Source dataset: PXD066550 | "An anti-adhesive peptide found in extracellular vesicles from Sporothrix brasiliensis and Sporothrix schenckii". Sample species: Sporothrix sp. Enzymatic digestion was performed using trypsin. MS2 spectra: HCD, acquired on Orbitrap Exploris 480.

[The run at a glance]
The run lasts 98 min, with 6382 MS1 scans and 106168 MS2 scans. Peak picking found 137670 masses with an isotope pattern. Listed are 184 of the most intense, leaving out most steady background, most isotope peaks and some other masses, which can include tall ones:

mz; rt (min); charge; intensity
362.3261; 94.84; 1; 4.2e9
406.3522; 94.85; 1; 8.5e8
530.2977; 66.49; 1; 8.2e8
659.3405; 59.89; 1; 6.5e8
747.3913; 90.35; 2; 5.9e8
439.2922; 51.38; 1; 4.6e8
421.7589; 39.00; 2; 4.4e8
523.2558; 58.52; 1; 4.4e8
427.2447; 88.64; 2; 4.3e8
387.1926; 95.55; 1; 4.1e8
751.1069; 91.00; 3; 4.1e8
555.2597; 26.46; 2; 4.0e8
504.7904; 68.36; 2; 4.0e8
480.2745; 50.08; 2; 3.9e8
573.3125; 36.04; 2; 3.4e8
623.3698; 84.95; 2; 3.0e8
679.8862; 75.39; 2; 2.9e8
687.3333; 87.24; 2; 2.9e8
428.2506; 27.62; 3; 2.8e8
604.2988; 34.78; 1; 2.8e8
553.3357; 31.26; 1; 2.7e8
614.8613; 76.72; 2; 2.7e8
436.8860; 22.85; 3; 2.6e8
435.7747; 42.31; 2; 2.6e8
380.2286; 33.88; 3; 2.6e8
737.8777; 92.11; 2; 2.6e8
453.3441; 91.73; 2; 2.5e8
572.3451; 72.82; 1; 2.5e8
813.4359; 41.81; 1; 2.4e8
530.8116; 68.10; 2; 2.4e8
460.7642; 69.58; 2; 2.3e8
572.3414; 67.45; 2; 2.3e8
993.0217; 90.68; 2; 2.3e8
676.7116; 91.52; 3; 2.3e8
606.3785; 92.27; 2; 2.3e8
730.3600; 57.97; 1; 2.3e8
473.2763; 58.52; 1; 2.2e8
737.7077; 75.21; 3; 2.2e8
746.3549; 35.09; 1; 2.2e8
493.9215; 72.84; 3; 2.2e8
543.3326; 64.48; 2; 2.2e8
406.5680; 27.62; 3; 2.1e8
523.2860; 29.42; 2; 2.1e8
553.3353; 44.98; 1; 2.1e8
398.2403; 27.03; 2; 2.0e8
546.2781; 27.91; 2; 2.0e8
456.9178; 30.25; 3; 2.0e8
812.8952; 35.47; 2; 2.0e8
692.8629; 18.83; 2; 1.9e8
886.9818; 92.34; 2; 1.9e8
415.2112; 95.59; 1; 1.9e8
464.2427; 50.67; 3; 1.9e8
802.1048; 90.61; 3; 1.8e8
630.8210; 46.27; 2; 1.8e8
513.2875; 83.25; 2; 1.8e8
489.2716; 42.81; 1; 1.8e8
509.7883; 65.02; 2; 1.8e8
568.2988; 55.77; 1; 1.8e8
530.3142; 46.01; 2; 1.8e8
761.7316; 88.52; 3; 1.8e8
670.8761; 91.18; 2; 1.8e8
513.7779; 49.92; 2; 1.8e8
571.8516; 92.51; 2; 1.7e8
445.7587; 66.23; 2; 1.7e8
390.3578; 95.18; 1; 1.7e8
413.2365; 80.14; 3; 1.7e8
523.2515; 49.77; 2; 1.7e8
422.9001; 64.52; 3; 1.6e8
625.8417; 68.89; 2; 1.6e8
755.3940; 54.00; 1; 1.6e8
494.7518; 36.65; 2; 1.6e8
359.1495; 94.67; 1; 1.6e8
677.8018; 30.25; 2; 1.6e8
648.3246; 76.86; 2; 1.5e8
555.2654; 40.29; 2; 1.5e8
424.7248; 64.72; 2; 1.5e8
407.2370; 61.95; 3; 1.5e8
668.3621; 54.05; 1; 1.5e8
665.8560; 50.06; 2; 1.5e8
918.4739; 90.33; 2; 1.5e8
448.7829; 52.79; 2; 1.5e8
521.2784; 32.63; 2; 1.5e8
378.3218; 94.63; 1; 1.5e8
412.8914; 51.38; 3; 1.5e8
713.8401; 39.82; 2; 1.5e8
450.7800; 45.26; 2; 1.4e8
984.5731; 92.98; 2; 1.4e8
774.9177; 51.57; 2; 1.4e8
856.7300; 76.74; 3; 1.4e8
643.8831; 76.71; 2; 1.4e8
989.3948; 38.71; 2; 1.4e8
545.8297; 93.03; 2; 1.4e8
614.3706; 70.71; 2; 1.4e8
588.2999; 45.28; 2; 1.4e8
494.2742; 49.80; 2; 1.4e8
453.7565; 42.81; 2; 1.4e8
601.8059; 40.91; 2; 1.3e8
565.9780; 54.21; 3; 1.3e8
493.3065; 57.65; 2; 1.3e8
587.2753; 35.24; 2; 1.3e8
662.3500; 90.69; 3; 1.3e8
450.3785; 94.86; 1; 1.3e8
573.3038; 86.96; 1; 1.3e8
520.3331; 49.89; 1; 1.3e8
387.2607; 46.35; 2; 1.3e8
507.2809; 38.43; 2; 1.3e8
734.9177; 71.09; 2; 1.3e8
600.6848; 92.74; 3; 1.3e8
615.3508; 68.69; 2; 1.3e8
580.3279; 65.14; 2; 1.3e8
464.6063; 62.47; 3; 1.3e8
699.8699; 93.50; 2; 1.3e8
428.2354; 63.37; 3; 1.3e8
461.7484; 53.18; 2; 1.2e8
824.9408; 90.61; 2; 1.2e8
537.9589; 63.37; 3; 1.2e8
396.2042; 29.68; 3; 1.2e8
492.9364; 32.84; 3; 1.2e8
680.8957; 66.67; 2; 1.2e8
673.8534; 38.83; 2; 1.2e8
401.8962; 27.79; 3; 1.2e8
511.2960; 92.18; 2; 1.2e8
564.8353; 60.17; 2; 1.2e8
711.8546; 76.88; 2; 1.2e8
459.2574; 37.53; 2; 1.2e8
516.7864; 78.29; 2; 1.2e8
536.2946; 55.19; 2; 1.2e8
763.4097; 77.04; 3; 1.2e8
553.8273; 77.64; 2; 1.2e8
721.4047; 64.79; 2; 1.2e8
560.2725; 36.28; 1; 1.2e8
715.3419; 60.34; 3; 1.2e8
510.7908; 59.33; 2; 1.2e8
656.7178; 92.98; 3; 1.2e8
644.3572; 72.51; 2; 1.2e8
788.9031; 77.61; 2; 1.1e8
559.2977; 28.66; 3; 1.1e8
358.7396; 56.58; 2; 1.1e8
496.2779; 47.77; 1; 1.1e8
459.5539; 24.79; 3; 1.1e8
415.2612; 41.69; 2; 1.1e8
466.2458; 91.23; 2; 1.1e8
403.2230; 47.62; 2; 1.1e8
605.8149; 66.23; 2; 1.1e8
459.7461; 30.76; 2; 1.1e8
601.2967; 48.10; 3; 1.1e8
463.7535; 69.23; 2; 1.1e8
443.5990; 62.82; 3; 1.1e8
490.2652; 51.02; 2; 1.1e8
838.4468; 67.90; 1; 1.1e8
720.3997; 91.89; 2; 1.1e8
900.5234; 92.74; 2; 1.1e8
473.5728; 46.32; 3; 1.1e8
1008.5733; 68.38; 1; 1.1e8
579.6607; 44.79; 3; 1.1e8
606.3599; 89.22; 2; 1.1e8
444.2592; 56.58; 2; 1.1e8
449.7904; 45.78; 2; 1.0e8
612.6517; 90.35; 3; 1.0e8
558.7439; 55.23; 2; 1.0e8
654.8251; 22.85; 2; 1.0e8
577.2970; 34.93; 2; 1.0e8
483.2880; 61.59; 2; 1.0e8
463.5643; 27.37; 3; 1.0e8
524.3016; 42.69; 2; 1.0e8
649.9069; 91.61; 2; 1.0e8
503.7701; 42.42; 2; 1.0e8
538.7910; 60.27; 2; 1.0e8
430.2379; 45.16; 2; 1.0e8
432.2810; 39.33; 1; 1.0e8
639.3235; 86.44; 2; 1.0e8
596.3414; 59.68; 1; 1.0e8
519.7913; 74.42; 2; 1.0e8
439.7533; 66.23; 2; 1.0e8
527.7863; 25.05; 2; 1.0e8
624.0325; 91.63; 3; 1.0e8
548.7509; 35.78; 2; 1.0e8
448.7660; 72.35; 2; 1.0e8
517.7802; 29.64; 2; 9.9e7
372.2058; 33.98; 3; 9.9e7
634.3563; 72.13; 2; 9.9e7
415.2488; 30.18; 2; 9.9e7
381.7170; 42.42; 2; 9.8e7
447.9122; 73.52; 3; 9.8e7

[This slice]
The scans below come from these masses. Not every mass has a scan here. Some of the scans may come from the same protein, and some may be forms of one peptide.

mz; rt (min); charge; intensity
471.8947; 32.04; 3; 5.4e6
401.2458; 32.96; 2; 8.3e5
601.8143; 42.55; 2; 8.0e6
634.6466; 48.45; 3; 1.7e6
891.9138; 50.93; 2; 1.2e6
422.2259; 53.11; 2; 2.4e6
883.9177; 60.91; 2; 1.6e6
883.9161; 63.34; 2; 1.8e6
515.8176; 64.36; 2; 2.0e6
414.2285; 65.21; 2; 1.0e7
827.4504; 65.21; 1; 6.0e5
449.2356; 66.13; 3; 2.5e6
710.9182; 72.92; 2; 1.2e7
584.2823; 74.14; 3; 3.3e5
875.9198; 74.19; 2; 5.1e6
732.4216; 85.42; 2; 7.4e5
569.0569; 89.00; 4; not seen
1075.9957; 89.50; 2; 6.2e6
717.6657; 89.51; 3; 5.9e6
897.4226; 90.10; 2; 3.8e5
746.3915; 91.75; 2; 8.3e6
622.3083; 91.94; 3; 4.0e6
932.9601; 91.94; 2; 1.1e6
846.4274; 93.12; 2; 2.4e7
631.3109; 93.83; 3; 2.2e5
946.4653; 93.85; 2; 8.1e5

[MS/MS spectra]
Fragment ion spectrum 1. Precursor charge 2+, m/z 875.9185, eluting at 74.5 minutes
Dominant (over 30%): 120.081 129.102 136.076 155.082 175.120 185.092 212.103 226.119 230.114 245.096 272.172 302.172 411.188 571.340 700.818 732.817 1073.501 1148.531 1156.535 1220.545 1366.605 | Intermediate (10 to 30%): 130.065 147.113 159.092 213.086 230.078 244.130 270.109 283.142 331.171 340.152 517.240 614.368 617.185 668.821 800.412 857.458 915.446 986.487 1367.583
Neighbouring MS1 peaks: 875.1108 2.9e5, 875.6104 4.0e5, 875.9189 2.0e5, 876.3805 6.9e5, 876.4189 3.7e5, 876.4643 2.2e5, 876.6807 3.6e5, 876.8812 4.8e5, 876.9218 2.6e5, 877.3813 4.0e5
Sequences that fit:
1. LGLTSMC(cam)MQDSPVGVR (confidence 90%)
Protein: beta-glucosidase (BGL4_2, A0ABP0D0Q8, Sporothrix eucalyptigena)
Ion assignments: {"y(1)": 175.120, "y(6)": 614.368, "y(8)": 857.458, "y(10)": 1148.531, "y(12)": 1366.605}

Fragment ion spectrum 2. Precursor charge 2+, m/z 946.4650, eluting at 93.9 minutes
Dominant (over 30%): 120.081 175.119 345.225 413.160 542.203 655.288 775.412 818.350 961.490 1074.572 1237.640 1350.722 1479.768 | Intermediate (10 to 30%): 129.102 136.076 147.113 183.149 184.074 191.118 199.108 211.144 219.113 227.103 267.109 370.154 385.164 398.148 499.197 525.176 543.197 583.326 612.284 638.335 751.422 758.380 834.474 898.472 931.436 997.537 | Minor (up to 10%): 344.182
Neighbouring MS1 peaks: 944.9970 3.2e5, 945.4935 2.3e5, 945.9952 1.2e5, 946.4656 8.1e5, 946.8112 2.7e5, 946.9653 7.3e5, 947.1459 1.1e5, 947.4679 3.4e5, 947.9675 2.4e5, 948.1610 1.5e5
Sequences that fit:
1. (carb)-TMHELYLWPFADAVR (confidence 90%)
Protein: a variant or close relative of beta-glucosidase (BGL4_2, A0ABP0D0Q8, Sporothrix eucalyptigena)
Ion assignments: {"Imm-F": 120.081, "Imm-Y": 136.076, "y(1)": 175.119, "internal FA-CO": 191.118, "internal FA": 219.113, "internal HE": 267.109, "y(3)": 345.225, "a(3)": 385.164, "internal MHE": 398.148, "b(3)": 413.160, "b(4)": 542.203, "b(5)": 655.288, "y(7)-NH3": 758.380, "y(7)": 775.412, "b(6)": 818.350, "b(7)": 931.436, "y(8)": 961.490, "y(9)": 1074.572, "y(10)": 1237.640, "y(11)": 1350.722, "y(12)": 1479.768}

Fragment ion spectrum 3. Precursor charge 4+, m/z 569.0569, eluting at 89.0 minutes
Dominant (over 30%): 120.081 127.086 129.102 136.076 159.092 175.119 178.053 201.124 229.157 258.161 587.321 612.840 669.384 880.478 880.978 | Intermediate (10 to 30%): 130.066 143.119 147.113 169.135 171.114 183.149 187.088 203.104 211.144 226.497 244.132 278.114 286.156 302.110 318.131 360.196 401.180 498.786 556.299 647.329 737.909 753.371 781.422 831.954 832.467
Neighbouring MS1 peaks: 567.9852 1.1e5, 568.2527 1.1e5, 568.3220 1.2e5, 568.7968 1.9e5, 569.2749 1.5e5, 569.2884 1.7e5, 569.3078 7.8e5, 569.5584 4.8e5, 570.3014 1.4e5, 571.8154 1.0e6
Sequences that fit:
1. VWDLPTSHLIDSVPLDRPGR (confidence 99%)
Protein: rRNA-processing protein utp21 (UTP21, A0ABP0B1C4, Sporothrix eucalyptigena)
Ion assignments: {"Imm-W": 159.092, "y(1)": 175.119, "a(2)": 258.161, "b(2)": 286.156, "b(3)": 401.180, "y(9)++": 498.786, "y(10)++": 556.299, "y(16)+++": 587.321, "y(11)++": 612.840, "y(12)++": 669.384, "y(13)++": 737.909, "y(14)++": 781.422, "y(15)++": 831.954, "y(16)++": 880.478, "y(16)++ M+1": 880.978}

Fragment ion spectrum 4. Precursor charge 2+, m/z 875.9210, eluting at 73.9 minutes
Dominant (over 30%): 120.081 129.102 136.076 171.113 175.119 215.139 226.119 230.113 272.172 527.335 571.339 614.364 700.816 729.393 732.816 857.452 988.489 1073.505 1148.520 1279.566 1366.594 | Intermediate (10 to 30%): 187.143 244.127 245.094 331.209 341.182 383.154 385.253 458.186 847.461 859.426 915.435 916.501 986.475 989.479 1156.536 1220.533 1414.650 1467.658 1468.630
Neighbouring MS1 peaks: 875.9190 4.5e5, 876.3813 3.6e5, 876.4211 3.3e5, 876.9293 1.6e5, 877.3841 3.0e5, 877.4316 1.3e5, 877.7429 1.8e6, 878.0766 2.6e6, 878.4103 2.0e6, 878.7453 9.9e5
The same precursor as scan 1. Recurring here: that scan's y(1), y(6), y(8), y(10) and y(12).
Sequences that fit:
1. LGLTSMC(cam)MQDSPVGVR (confidence 99%)
Protein: beta-glucosidase (BGL4_2, A0ABP0D0Q8, Sporothrix eucalyptigena)
Ion assignments: {"b(2)": 171.113, "y(1)": 175.119, "internal LT-CO": 187.143, "internal LT": 215.139, "y(3)": 331.209, "internal SPVG": 341.182, "y(5)": 527.335, "y(6)": 614.364, "y(7)": 729.393, "y(8)": 857.452, "y(9)": 988.489, "y(10)": 1148.520, "y(11)": 1279.566, "y(12)": 1366.594, "y(13)": 1467.658}

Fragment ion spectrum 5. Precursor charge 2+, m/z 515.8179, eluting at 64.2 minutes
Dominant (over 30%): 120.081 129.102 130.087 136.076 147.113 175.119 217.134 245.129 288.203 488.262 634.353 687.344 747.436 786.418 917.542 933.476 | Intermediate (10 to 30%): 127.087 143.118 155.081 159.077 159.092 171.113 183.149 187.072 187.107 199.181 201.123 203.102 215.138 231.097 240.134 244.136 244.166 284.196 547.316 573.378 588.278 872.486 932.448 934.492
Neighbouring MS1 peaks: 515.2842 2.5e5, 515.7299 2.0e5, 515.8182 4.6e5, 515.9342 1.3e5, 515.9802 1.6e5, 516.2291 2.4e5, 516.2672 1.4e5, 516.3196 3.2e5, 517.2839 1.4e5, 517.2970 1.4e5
Sequences that fit:
1. LGILSTSALR (confidence 98%)
Protein: a variant or close relative of rRNA-processing protein utp21 (UTP21, A0ABP0B1C4, Sporothrix eucalyptigena)
Ion assignments: {"a(2)": 143.118, "b(2)": 171.113, "y(1)": 175.119, "b(3)": 284.196, "y(2)": 288.203, "y(5)": 547.316, "y(6)": 634.353, "y(7)": 747.436, "y(9)": 917.542}

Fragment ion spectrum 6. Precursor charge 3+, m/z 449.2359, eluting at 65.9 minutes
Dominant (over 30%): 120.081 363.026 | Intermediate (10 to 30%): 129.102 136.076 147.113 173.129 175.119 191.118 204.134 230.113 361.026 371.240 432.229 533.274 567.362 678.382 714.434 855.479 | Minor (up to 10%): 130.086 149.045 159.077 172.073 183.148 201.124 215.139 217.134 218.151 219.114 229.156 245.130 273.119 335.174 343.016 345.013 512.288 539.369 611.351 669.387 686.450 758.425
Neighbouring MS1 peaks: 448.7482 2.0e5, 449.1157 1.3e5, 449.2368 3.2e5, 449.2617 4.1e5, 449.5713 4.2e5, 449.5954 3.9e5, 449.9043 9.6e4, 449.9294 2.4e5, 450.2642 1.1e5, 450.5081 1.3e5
Sequences that fit:
1. TGNFAPFVDHLK (confidence 99%)
Protein: rRNA-processing protein utp21 (UTP21, A0ABP0B1C4, Sporothrix eucalyptigena)
Ion assignments: {"Imm-F": 120.081, "y(1)-H2O": 129.102, "y(1)-NH3": 130.086, "y(1)": 147.113, "b(2)": 159.077, "b(3)": 273.119, "y(4)": 512.288, "y(5)": 611.351, "y(6)": 758.425, "y(7)": 855.479}

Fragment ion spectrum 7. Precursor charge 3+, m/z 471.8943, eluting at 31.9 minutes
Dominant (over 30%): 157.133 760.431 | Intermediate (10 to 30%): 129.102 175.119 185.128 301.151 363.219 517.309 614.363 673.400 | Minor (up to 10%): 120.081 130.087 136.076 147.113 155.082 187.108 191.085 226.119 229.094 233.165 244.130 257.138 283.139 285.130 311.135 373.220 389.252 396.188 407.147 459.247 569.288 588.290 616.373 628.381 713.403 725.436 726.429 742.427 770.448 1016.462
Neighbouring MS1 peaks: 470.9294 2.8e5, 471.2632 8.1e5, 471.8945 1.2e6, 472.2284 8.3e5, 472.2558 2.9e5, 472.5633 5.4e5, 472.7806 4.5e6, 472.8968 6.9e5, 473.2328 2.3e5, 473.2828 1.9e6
Sequences that fit:
1. HFIGNEQEHFR (confidence 90%)
Protein: beta-glucosidase (BGL4_2, A0ABP0D0Q8, Sporothrix eucalyptigena)
Ion assignments: {"Imm-F": 120.081, "y(1)": 175.119, "a(2)": 257.138, "b(2)": 285.130, "y(3)": 459.247, "b(5)": 569.288, "y(4)": 588.290, "y(8)": 1016.462}

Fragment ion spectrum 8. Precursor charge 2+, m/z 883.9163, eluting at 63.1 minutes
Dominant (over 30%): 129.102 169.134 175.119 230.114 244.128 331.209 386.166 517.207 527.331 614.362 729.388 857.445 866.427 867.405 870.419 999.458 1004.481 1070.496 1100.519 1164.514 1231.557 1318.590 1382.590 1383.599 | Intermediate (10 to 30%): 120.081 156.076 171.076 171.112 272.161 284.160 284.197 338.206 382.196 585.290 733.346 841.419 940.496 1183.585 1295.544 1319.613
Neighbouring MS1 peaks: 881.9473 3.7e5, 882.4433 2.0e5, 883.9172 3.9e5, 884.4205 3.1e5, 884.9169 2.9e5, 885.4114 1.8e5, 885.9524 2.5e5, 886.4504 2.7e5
Compared with scan 4, this peptide measures about 15.99 Da heavier. The peaks in common include that scan's b(2), y(1), y(3), y(5), y(6), y(7) and y(8). Shifted by that mass: that scan's y(9) to 1004.481, y(10) to 1164.514, y(11) to 1295.544, y(12) to 1382.590.
Sequences that fit:
1. LGLTSMC(cam)M(ox)QDSPVGVR (confidence 99%)
Protein: beta-glucosidase (BGL4_2, A0ABP0D0Q8, Sporothrix eucalyptigena)
Ion assignments: {"b(2)": 171.112, "y(1)": 175.119, "internal GLT": 272.161, "internal SPV": 284.160, "b(3)": 284.197, "y(3)": 331.209, "y(5)": 527.331, "y(6)": 614.362, "y(7)": 729.388, "y(8)": 857.445, "y(9)": 1004.481, "y(10)-CH4SO": 1100.519, "y(10)": 1164.514, "y(11)-CH4SO": 1231.557, "y(11)": 1295.544, "y(12)-CH4SO": 1318.590, "y(12)": 1382.590, "y(12) M+1": 1383.599}

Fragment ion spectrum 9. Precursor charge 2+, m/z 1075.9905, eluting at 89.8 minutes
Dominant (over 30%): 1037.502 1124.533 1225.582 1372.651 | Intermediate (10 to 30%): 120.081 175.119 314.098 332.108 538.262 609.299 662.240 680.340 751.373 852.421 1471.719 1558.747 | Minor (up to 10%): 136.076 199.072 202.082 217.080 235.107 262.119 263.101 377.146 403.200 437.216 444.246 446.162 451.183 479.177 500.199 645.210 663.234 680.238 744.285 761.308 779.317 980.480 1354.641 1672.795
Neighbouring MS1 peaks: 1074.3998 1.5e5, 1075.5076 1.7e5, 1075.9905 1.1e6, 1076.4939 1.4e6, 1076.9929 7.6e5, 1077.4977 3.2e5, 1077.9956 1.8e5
Sequences that fit:
1. DTDFNSVFTSGQTAAATFDR (confidence 99%)
Protein: beta-glucosidase (BGL4_2, A0ABP0D0Q8, Sporothrix eucalyptigena)
Ion assignments: {"Imm-F": 120.081, "y(1)": 175.119, "b(2)-H2O": 199.072, "internal NS": 202.082, "b(2)": 217.080, "internal DF-CO": 235.107, "internal FN": 262.119, "internal DF": 263.101, "b(3)-H2O": 314.098, "b(3)": 332.108, "internal DFN": 377.146, "y(3)": 437.216, "a(4)": 451.183, "b(4)": 479.177, "y(4)": 538.262, "y(5)": 609.299, "b(6)-H2O": 662.240, "y(6)": 680.340, "y(7)": 751.373, "b(7)-H2O": 761.308, "b(7)": 779.317, "y(8)": 852.421, "y(9)": 980.480, "y(10)": 1037.502, "y(11)": 1124.533, "y(12)": 1225.582, "y(13)-H2O": 1354.641, "y(13)": 1372.651, "y(14)": 1471.719, "y(15)": 1558.747, "y(16)": 1672.795}

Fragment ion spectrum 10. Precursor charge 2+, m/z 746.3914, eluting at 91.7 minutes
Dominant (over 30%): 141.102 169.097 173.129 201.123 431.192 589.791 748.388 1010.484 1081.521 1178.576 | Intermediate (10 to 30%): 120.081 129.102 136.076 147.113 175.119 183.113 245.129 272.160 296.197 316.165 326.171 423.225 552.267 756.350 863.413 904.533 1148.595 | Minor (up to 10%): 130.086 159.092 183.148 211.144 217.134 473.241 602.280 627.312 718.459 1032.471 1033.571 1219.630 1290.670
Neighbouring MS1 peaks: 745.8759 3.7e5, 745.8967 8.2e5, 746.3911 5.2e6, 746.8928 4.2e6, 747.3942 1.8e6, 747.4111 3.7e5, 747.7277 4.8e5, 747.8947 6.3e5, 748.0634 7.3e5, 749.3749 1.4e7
Sequences that fit:
1. SLAADEGELALFVR via the M+1 peak (confidence 90%)
Protein: rRNA-processing protein utp21 (UTP21, A0ABP0B1C4, Sporothrix eucalyptigena)
Ion assignments: {"Imm-F": 120.081, "a(2)": 173.129, "y(1)": 175.119, "b(2)-H2O": 183.113, "b(2)": 201.123, "b(3)": 272.160, "y(6)": 718.459, "y(8)": 904.533, "y(9)": 1033.571, "y(10)": 1148.595, "y(11)": 1219.630, "y(12)": 1290.670}

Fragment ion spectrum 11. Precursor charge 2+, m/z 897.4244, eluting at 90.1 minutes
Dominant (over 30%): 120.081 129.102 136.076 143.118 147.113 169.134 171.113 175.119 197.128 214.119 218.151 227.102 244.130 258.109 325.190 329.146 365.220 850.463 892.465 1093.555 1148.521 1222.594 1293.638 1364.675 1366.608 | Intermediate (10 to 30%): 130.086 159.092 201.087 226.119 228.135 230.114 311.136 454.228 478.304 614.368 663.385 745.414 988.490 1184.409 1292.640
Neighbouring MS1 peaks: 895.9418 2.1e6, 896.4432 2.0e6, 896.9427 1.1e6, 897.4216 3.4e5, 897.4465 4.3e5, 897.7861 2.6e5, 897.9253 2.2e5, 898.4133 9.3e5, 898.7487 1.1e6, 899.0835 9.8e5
Sequences that fit:
1. (carb)-LGLTSMC(cam)MQDSPVGVR (confidence 30%)
Protein: beta-glucosidase (BGL4_2, A0ABP0D0Q8, Sporothrix eucalyptigena), if the peptide is right
Ion assignments: {"a(1)": 129.102, "y(1)": 175.119, "b(2)": 214.119, "y(6)": 614.368, "y(9)": 988.490, "y(10)": 1148.521}

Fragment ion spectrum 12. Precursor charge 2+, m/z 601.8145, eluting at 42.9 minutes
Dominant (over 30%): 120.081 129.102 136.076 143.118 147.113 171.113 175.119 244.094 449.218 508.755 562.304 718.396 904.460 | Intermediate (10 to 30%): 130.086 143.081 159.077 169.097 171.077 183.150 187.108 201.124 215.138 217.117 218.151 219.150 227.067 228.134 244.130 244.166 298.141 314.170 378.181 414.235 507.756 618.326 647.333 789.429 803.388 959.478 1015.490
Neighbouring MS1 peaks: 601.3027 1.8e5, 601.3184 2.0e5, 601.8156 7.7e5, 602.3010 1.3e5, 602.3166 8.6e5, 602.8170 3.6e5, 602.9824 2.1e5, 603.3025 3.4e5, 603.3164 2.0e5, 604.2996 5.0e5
Sequences that fit:
1. GIQDAGVIAC(cam)AK (confidence 99%)
Protein: beta-glucosidase (BGL4_2, A0ABP0D0Q8, Sporothrix eucalyptigena)
Ion assignments: {"y(1)-H2O": 129.102, "y(1)-NH3": 130.086, "a(2)": 143.118, "y(1)": 147.113, "b(2)": 171.113, "y(2)-NH3": 201.124, "y(2)": 218.151, "internal AGV": 228.134, "internal QD": 244.094, "y(3)": 378.181, "y(4)": 449.218, "y(10)-H2O++": 507.756, "y(5)": 562.304, "y(7)": 718.396, "y(8)": 789.429, "y(9)": 904.460, "y(10)-NH3": 1015.490}

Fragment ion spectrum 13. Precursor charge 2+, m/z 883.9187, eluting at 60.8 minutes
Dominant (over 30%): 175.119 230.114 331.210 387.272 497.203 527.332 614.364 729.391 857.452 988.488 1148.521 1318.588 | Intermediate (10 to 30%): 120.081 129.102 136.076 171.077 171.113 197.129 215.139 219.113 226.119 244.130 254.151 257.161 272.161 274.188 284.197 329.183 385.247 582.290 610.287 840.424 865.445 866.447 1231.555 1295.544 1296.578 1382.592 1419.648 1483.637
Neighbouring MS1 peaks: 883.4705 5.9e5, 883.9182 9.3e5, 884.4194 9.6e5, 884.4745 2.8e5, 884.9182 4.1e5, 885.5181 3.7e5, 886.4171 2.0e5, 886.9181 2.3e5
Same precursor as scan 8, but 2 min earlier. A modification may sit on another residue here, which would move the fragments between the two sites. Recurring here: scan 8's b(3), y(1), y(3), y(5), y(6), y(7), y(8) and y(12).
Sequences that fit:
1. LGLTSM(ox)C(cam)MQDSPVGVR (confidence 99%)
Protein: beta-glucosidase (BGL4_2, A0ABP0D0Q8, Sporothrix eucalyptigena)
Ion assignments: {"b(2)": 171.113, "y(1)": 175.119, "internal PV": 197.129, "internal LT": 215.139, "internal PVG": 254.151, "y(2)-NH3": 257.161, "internal GLT": 272.161, "y(2)": 274.188, "b(3)": 284.197, "y(3)": 331.210, "b(4)": 385.247, "y(5)": 527.332, "y(6)": 614.364, "y(7)": 729.391, "y(8)-NH3": 840.424, "y(8)": 857.452, "y(9)": 988.488, "y(10)": 1148.521, "y(11)-CH4SO": 1231.555, "y(12)-CH4SO": 1318.588, "y(12)": 1382.592, "y(13)-CH4SO": 1419.648, "y(13)": 1483.637}

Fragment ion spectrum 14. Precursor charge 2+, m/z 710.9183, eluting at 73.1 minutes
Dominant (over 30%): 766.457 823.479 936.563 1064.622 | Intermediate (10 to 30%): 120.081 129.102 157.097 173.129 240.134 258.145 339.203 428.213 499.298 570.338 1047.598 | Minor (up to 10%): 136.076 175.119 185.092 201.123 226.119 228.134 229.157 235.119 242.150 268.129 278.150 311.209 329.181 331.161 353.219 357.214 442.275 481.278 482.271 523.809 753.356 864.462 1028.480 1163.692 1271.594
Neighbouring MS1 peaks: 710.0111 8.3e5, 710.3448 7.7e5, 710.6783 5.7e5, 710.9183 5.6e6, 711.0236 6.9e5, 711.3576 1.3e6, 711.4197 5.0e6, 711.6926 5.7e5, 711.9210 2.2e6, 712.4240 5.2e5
Sequences that fit:
1. GVTVQLGPVAGPLGR (confidence 99%)
Protein: beta-glucosidase (BGL4_2, A0ABP0D0Q8, Sporothrix eucalyptigena)
Ion assignments: {"a(2)": 129.102, "b(2)": 157.097, "internal VT-CO": 173.129, "y(1)": 175.119, "internal VT": 201.123, "internal AGP": 226.119, "internal VQ": 228.134, "b(3)-H2O": 240.134, "internal QL": 242.150, "b(3)": 258.145, "internal TVQ": 329.181, "b(4)-H2O": 339.203, "b(4)": 357.214, "y(4)": 442.275, "y(5)-NH3": 482.271, "y(5)": 499.298, "y(6)": 570.338, "y(8)": 766.457, "y(9)": 823.479, "y(10)": 936.563, "y(11)-NH3": 1047.598, "y(11)": 1064.622, "y(12)": 1163.692}

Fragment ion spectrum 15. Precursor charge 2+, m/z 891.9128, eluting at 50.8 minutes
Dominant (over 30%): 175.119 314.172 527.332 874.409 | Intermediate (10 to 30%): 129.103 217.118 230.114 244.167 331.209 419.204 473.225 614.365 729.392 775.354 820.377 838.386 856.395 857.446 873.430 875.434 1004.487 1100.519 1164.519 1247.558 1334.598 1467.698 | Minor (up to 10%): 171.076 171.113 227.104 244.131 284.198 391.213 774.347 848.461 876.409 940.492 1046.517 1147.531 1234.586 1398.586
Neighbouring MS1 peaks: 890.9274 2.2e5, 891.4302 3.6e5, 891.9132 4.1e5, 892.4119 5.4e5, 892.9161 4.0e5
Relative to scan 13, this peptide measures about 15.99 Da heavier. The peaks in common include that scan's b(2), b(3), y(1), y(3), y(5), y(6), y(7) and y(8). Moved by the same mass: that scan's y(9) to 1004.487, y(10) to 1164.519, y(12) to 1398.586.
Sequences that fit:
1. LGLTSM(ox)C(cam)M(ox)QDSPVGVR (confidence 99%)
Protein: beta-glucosidase (BGL4_2, A0ABP0D0Q8, Sporothrix eucalyptigena)
Ion assignments: {"b(2)": 171.113, "y(1)": 175.119, "b(3)": 284.198, "y(3)": 331.209, "y(5)": 527.332, "y(6)": 614.365, "y(7)": 729.392, "y(8)": 857.446, "y(9)-CH4SO": 940.492, "y(9)": 1004.487, "y(10)-CH4SO": 1100.519, "y(10)": 1164.519, "y(11)-CH4SO": 1247.558, "y(12)": 1398.586}

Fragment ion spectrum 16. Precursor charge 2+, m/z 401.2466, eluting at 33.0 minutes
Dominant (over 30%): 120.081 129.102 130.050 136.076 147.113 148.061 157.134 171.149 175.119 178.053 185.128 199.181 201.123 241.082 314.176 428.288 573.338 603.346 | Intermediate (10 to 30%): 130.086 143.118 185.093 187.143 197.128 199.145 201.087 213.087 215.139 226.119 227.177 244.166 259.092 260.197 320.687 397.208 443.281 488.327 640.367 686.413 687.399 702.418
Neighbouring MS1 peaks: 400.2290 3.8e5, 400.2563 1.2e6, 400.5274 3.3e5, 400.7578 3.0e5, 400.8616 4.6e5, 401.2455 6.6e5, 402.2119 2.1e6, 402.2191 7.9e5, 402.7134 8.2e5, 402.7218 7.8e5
Sequences that fit:
1. VVDLVTR (confidence 95%)
Protein: a variant or close relative of rRNA-processing protein utp21 (UTP21, A0ABP0B1C4, Sporothrix eucalyptigena)
Ion assignments: {"a(2)": 171.149, "y(1)": 175.119, "b(2)": 199.145, "b(3)": 314.176, "y(4)": 488.327, "y(5)": 603.346, "y(6)": 702.418}

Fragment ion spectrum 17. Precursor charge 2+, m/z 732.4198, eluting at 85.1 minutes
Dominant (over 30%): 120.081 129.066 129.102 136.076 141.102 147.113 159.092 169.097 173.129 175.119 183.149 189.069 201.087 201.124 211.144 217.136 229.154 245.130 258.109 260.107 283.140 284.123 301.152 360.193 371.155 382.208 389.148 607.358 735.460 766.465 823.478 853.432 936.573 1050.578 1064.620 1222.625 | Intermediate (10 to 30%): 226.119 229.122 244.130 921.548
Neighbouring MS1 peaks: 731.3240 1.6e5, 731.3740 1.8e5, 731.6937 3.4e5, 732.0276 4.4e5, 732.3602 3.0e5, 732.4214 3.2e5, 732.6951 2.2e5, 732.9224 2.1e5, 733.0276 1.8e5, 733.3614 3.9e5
Sequences that fit:
1. (carb)-GVTVQLGPVAGPLGR (confidence 35%)
Protein: beta-glucosidase (BGL4_2, A0ABP0D0Q8, Sporothrix eucalyptigena), if the peptide is right
Ion assignments: {"y(1)": 175.119, "internal AGP": 226.119, "b(3)-H2O": 283.140, "b(3)": 301.152, "b(4)-H2O": 382.208, "y(8)": 766.465, "y(9)": 823.478, "y(10)": 936.573, "y(11)": 1064.620}

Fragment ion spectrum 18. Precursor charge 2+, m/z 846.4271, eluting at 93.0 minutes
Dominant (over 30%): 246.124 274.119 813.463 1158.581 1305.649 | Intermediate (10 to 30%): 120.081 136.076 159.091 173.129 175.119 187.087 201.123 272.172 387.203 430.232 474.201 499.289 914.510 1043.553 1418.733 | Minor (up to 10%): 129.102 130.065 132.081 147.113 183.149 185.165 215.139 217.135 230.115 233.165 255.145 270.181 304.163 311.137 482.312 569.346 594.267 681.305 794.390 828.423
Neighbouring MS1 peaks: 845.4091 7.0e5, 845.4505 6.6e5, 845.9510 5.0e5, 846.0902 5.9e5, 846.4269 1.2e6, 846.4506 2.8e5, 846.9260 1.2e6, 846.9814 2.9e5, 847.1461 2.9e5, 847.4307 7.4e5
Sequences that fit:
1. SWIFDETPFSPIPR (confidence 99%)
Protein: rRNA-processing protein utp21 (UTP21, A0ABP0B1C4, Sporothrix eucalyptigena)
Ion assignments: {"Imm-F": 120.081, "Imm-W": 159.091, "y(1)": 175.119, "a(2)": 246.124, "y(2)-NH3": 255.145, "y(2)": 272.172, "b(2)": 274.119, "b(3)": 387.203, "y(4)": 482.312, "y(5)": 569.346, "y(13)-NH3++": 794.390, "y(7)": 813.463, "y(8)": 914.510, "y(9)": 1043.553, "y(10)": 1158.581, "y(11)": 1305.649, "y(12)": 1418.733}

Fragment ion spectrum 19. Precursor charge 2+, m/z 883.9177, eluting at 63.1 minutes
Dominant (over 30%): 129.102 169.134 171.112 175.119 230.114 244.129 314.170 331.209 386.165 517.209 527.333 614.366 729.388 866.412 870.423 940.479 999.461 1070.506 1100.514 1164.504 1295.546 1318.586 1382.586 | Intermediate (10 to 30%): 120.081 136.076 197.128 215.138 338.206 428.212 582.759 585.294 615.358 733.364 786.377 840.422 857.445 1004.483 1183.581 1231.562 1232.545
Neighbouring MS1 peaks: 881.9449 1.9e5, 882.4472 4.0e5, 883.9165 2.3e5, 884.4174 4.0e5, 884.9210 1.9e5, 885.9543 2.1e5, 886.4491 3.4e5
Same precursor as scan 13, but 2 min later. A modification may sit on another residue here, which would move the fragments between the two sites. The peaks in common include that scan's b(2), y(1), y(3), y(5), y(6), y(7), y(8) and y(12).
Sequences that fit:
1. LGLTSMC(cam)M(ox)QDSPVGVR (confidence 99%)
Protein: beta-glucosidase (BGL4_2, A0ABP0D0Q8, Sporothrix eucalyptigena)
Ion assignments: {"b(2)": 171.112, "y(1)": 175.119, "y(3)": 331.209, "y(5)": 527.333, "y(10)++": 582.759, "y(6)": 614.366, "y(7)": 729.388, "y(8)-NH3": 840.422, "y(8)": 857.445, "y(9)-CH4SO": 940.479, "y(9)": 1004.483, "y(10)-CH4SO": 1100.514, "y(10)": 1164.504, "y(11)-CH4SO": 1231.562, "y(11)": 1295.546, "y(12)-CH4SO": 1318.586, "y(12)": 1382.586}

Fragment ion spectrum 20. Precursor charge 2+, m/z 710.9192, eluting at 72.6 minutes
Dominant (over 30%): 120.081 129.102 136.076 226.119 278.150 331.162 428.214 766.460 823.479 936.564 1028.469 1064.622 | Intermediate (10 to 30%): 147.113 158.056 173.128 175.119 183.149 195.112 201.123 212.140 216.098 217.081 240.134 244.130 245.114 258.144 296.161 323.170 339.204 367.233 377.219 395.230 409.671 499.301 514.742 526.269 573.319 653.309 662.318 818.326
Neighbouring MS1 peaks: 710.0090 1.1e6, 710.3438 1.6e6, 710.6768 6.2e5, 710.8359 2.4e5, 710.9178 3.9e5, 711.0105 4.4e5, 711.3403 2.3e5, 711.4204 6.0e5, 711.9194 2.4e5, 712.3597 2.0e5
The same precursor as scan 14. Recurring here: that scan's b(3), y(1), y(5), y(8), y(9), y(10) and y(11).
Sequences that fit:
1. GVTVQLGPVAGPLGR (confidence 99%)
Protein: beta-glucosidase (BGL4_2, A0ABP0D0Q8, Sporothrix eucalyptigena)
Ion assignments: {"a(2)": 129.102, "y(1)": 175.119, "internal AGP": 226.119, "b(3)-H2O": 240.134, "b(3)": 258.144, "b(4)-H2O": 339.204, "internal LGPV": 367.233, "y(5)": 499.301, "y(8)": 766.460, "y(9)": 823.479, "y(10)": 936.564, "y(11)": 1064.622}

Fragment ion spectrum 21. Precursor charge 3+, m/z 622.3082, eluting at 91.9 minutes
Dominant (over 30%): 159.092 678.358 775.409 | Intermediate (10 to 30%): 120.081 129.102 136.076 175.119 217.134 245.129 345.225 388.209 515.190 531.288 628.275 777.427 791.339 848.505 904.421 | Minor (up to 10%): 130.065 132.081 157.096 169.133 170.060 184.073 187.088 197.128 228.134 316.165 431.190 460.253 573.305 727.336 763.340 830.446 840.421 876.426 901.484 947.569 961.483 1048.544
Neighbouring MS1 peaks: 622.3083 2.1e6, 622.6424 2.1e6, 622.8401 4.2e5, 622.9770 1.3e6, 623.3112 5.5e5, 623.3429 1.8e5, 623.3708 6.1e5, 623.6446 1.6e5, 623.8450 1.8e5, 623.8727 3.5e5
Relative to scan 2, this peptide measures about 27.01 Da lighter. Shared peaks include scan 2's y(1), y(3), y(7) and y(8). Shifted by that mass: that scan's b(4) to 515.190, b(5) to 628.275, b(6) to 791.339, b(7) to 904.421.
Sequences that fit:
1. TM(ox)HELYLWPFADAVR (confidence 99%)
Protein: a variant or close relative of beta-glucosidase (BGL4_2, A0ABP0D0Q8, Sporothrix eucalyptigena)
Ion assignments: {"Imm-F": 120.081, "Imm-Y": 136.076, "Imm-W": 159.092, "y(1)": 175.119, "internal PF-CO": 217.134, "internal PF": 245.129, "internal PFA": 316.165, "y(3)": 345.225, "y(7)++": 388.209, "internal PFAD": 431.190, "y(4)": 460.253, "b(4)": 515.190, "y(5)": 531.288, "b(5)": 628.275, "y(6)": 678.358, "b(6)-CH4SO": 727.336, "a(6)": 763.340, "y(7)": 775.409, "b(6)": 791.339, "b(7)-CH4SO": 840.421, "a(7)": 876.426, "b(7)": 904.421, "y(8)": 961.483}

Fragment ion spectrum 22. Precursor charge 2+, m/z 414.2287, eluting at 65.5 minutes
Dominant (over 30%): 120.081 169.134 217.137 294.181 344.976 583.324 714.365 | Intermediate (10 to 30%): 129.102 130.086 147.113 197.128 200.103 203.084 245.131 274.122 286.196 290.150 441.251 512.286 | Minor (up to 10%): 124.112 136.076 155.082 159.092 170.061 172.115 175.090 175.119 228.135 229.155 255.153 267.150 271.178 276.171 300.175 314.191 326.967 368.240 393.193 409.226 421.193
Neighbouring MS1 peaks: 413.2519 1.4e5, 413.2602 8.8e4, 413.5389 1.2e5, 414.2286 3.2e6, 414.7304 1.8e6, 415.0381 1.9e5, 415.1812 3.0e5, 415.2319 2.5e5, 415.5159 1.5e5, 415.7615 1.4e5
Sequences that fit:
1. IMAAFFK (confidence 99%)
Protein: beta-glucosidase (BGL4_2, A0ABP0D0Q8, Sporothrix eucalyptigena)
Ion assignments: {"Imm-F": 120.081, "y(1)-H2O": 129.102, "y(1)-NH3": 130.086, "y(1)": 147.113, "internal MA-CO": 175.090, "internal MA": 203.084, "a(2)": 217.137, "b(2)": 245.131, "internal MAA": 274.122, "y(2)-H2O": 276.171, "internal AAF": 290.150, "y(2)": 294.181, "internal MAAF": 421.193, "y(3)": 441.251, "y(4)": 512.286, "y(5)": 583.324, "y(6)": 714.365}

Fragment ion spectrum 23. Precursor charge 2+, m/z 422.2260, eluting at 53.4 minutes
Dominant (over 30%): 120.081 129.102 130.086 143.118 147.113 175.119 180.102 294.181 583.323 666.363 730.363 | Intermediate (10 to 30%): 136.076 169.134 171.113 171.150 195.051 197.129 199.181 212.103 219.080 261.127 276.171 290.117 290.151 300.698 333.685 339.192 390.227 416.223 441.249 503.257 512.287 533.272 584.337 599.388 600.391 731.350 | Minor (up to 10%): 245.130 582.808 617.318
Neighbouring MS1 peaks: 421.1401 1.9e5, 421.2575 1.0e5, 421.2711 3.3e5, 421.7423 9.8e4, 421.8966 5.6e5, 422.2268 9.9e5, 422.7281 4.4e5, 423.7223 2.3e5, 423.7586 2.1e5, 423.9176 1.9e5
Relative to scan 22, the neutral mass is about 15.99 Da heavier. Recurring here: scan 22's y(1), y(2), y(3), y(4) and y(5). Moved by the same mass: scan 22's b(2) to 261.127, y(6) to 730.363.
Sequences that fit:
1. IM(ox)AAFFK (confidence 99%)
Protein: beta-glucosidase (BGL4_2, A0ABP0D0Q8, Sporothrix eucalyptigena)
Ion assignments: {"Imm-F": 120.081, "y(1)-H2O": 129.102, "y(1)-NH3": 130.086, "y(1)": 147.113, "b(2)-CH4SO": 197.129, "b(2)": 261.127, "y(2)-H2O": 276.171, "internal M(ox)AA": 290.117, "internal AAF": 290.151, "y(2)": 294.181, "precursor-CH4SO++": 390.227, "y(3)": 441.249, "y(4)": 512.287, "y(5)": 583.323, "y(6)-CH4SO": 666.363, "y(6)": 730.363}

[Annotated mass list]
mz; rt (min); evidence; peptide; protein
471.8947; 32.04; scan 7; HFIGNEQEHFR; beta-glucosidase (A0ABP0D0Q8)
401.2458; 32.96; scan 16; VVDLVTR; a variant or close relative of UTP21
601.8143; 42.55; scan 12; GIQDAGVIAC(cam)AK; beta-glucosidase (A0ABP0D0Q8)
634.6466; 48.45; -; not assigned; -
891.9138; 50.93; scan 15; LGLTSM(ox)C(cam)M(ox)QDSPVGVR; beta-glucosidase (A0ABP0D0Q8)
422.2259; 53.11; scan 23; IM(ox)AAFFK; beta-glucosidase (A0ABP0D0Q8)
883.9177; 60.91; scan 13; LGLTSM(ox)C(cam)MQDSPVGVR; beta-glucosidase (A0ABP0D0Q8)
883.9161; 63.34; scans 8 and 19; LGLTSMC(cam)M(ox)QDSPVGVR; beta-glucosidase (A0ABP0D0Q8)
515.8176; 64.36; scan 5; LGILSTSALR; a variant or close relative of UTP21
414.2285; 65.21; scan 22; IMAAFFK; beta-glucosidase (A0ABP0D0Q8)
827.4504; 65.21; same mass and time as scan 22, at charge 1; IMAAFFK; beta-glucosidase (A0ABP0D0Q8)
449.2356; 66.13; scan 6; TGNFAPFVDHLK; UTP21
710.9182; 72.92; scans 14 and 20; GVTVQLGPVAGPLGR; beta-glucosidase (A0ABP0D0Q8)
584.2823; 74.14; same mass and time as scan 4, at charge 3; LGLTSMC(cam)MQDSPVGVR; beta-glucosidase (A0ABP0D0Q8)
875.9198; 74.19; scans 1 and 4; LGLTSMC(cam)MQDSPVGVR; beta-glucosidase (A0ABP0D0Q8)
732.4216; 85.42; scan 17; (carb)-GVTVQLGPVAGPLGR (only a guess); beta-glucosidase (A0ABP0D0Q8), if the peptide is right
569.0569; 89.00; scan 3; VWDLPTSHLIDSVPLDRPGR; UTP21
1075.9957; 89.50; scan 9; DTDFNSVFTSGQTAAATFDR; beta-glucosidase (A0ABP0D0Q8)
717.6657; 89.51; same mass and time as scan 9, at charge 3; DTDFNSVFTSGQTAAATFDR; beta-glucosidase (A0ABP0D0Q8)
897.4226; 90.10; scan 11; (carb)-LGLTSMC(cam)MQDSPVGVR (only a guess); beta-glucosidase (A0ABP0D0Q8), if the peptide is right
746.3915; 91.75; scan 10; SLAADEGELALFVR via the M+1 peak; UTP21
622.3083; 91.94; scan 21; TM(ox)HELYLWPFADAVR; a variant or close relative of beta-glucosidase (A0ABP0D0Q8)
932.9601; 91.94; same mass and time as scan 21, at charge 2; TM(ox)HELYLWPFADAVR; a variant or close relative of beta-glucosidase (A0ABP0D0Q8)
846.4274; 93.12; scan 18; SWIFDETPFSPIPR; UTP21
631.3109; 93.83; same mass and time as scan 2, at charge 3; (carb)-TMHELYLWPFADAVR; a variant or close relative of beta-glucosidase (A0ABP0D0Q8)
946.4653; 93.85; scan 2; (carb)-TMHELYLWPFADAVR; a variant or close relative of beta-glucosidase (A0ABP0D0Q8)

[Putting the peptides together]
- Scans 1, 2, 4, 7, 8, 9, 12, 13, 14, 15, 19, 20, 21, 22 and 23: 7 peptides of beta-glucosidase (BGL4_2, A0ABP0D0Q8, Sporothrix eucalyptigena) or of its close relatives. Scans 11 and 17 may belong here too.
- Scans 3, 5, 6, 10, 16 and 18: 6 peptides of rRNA-processing protein utp21 (UTP21, A0ABP0B1C4, Sporothrix eucalyptigena) or of its close relatives.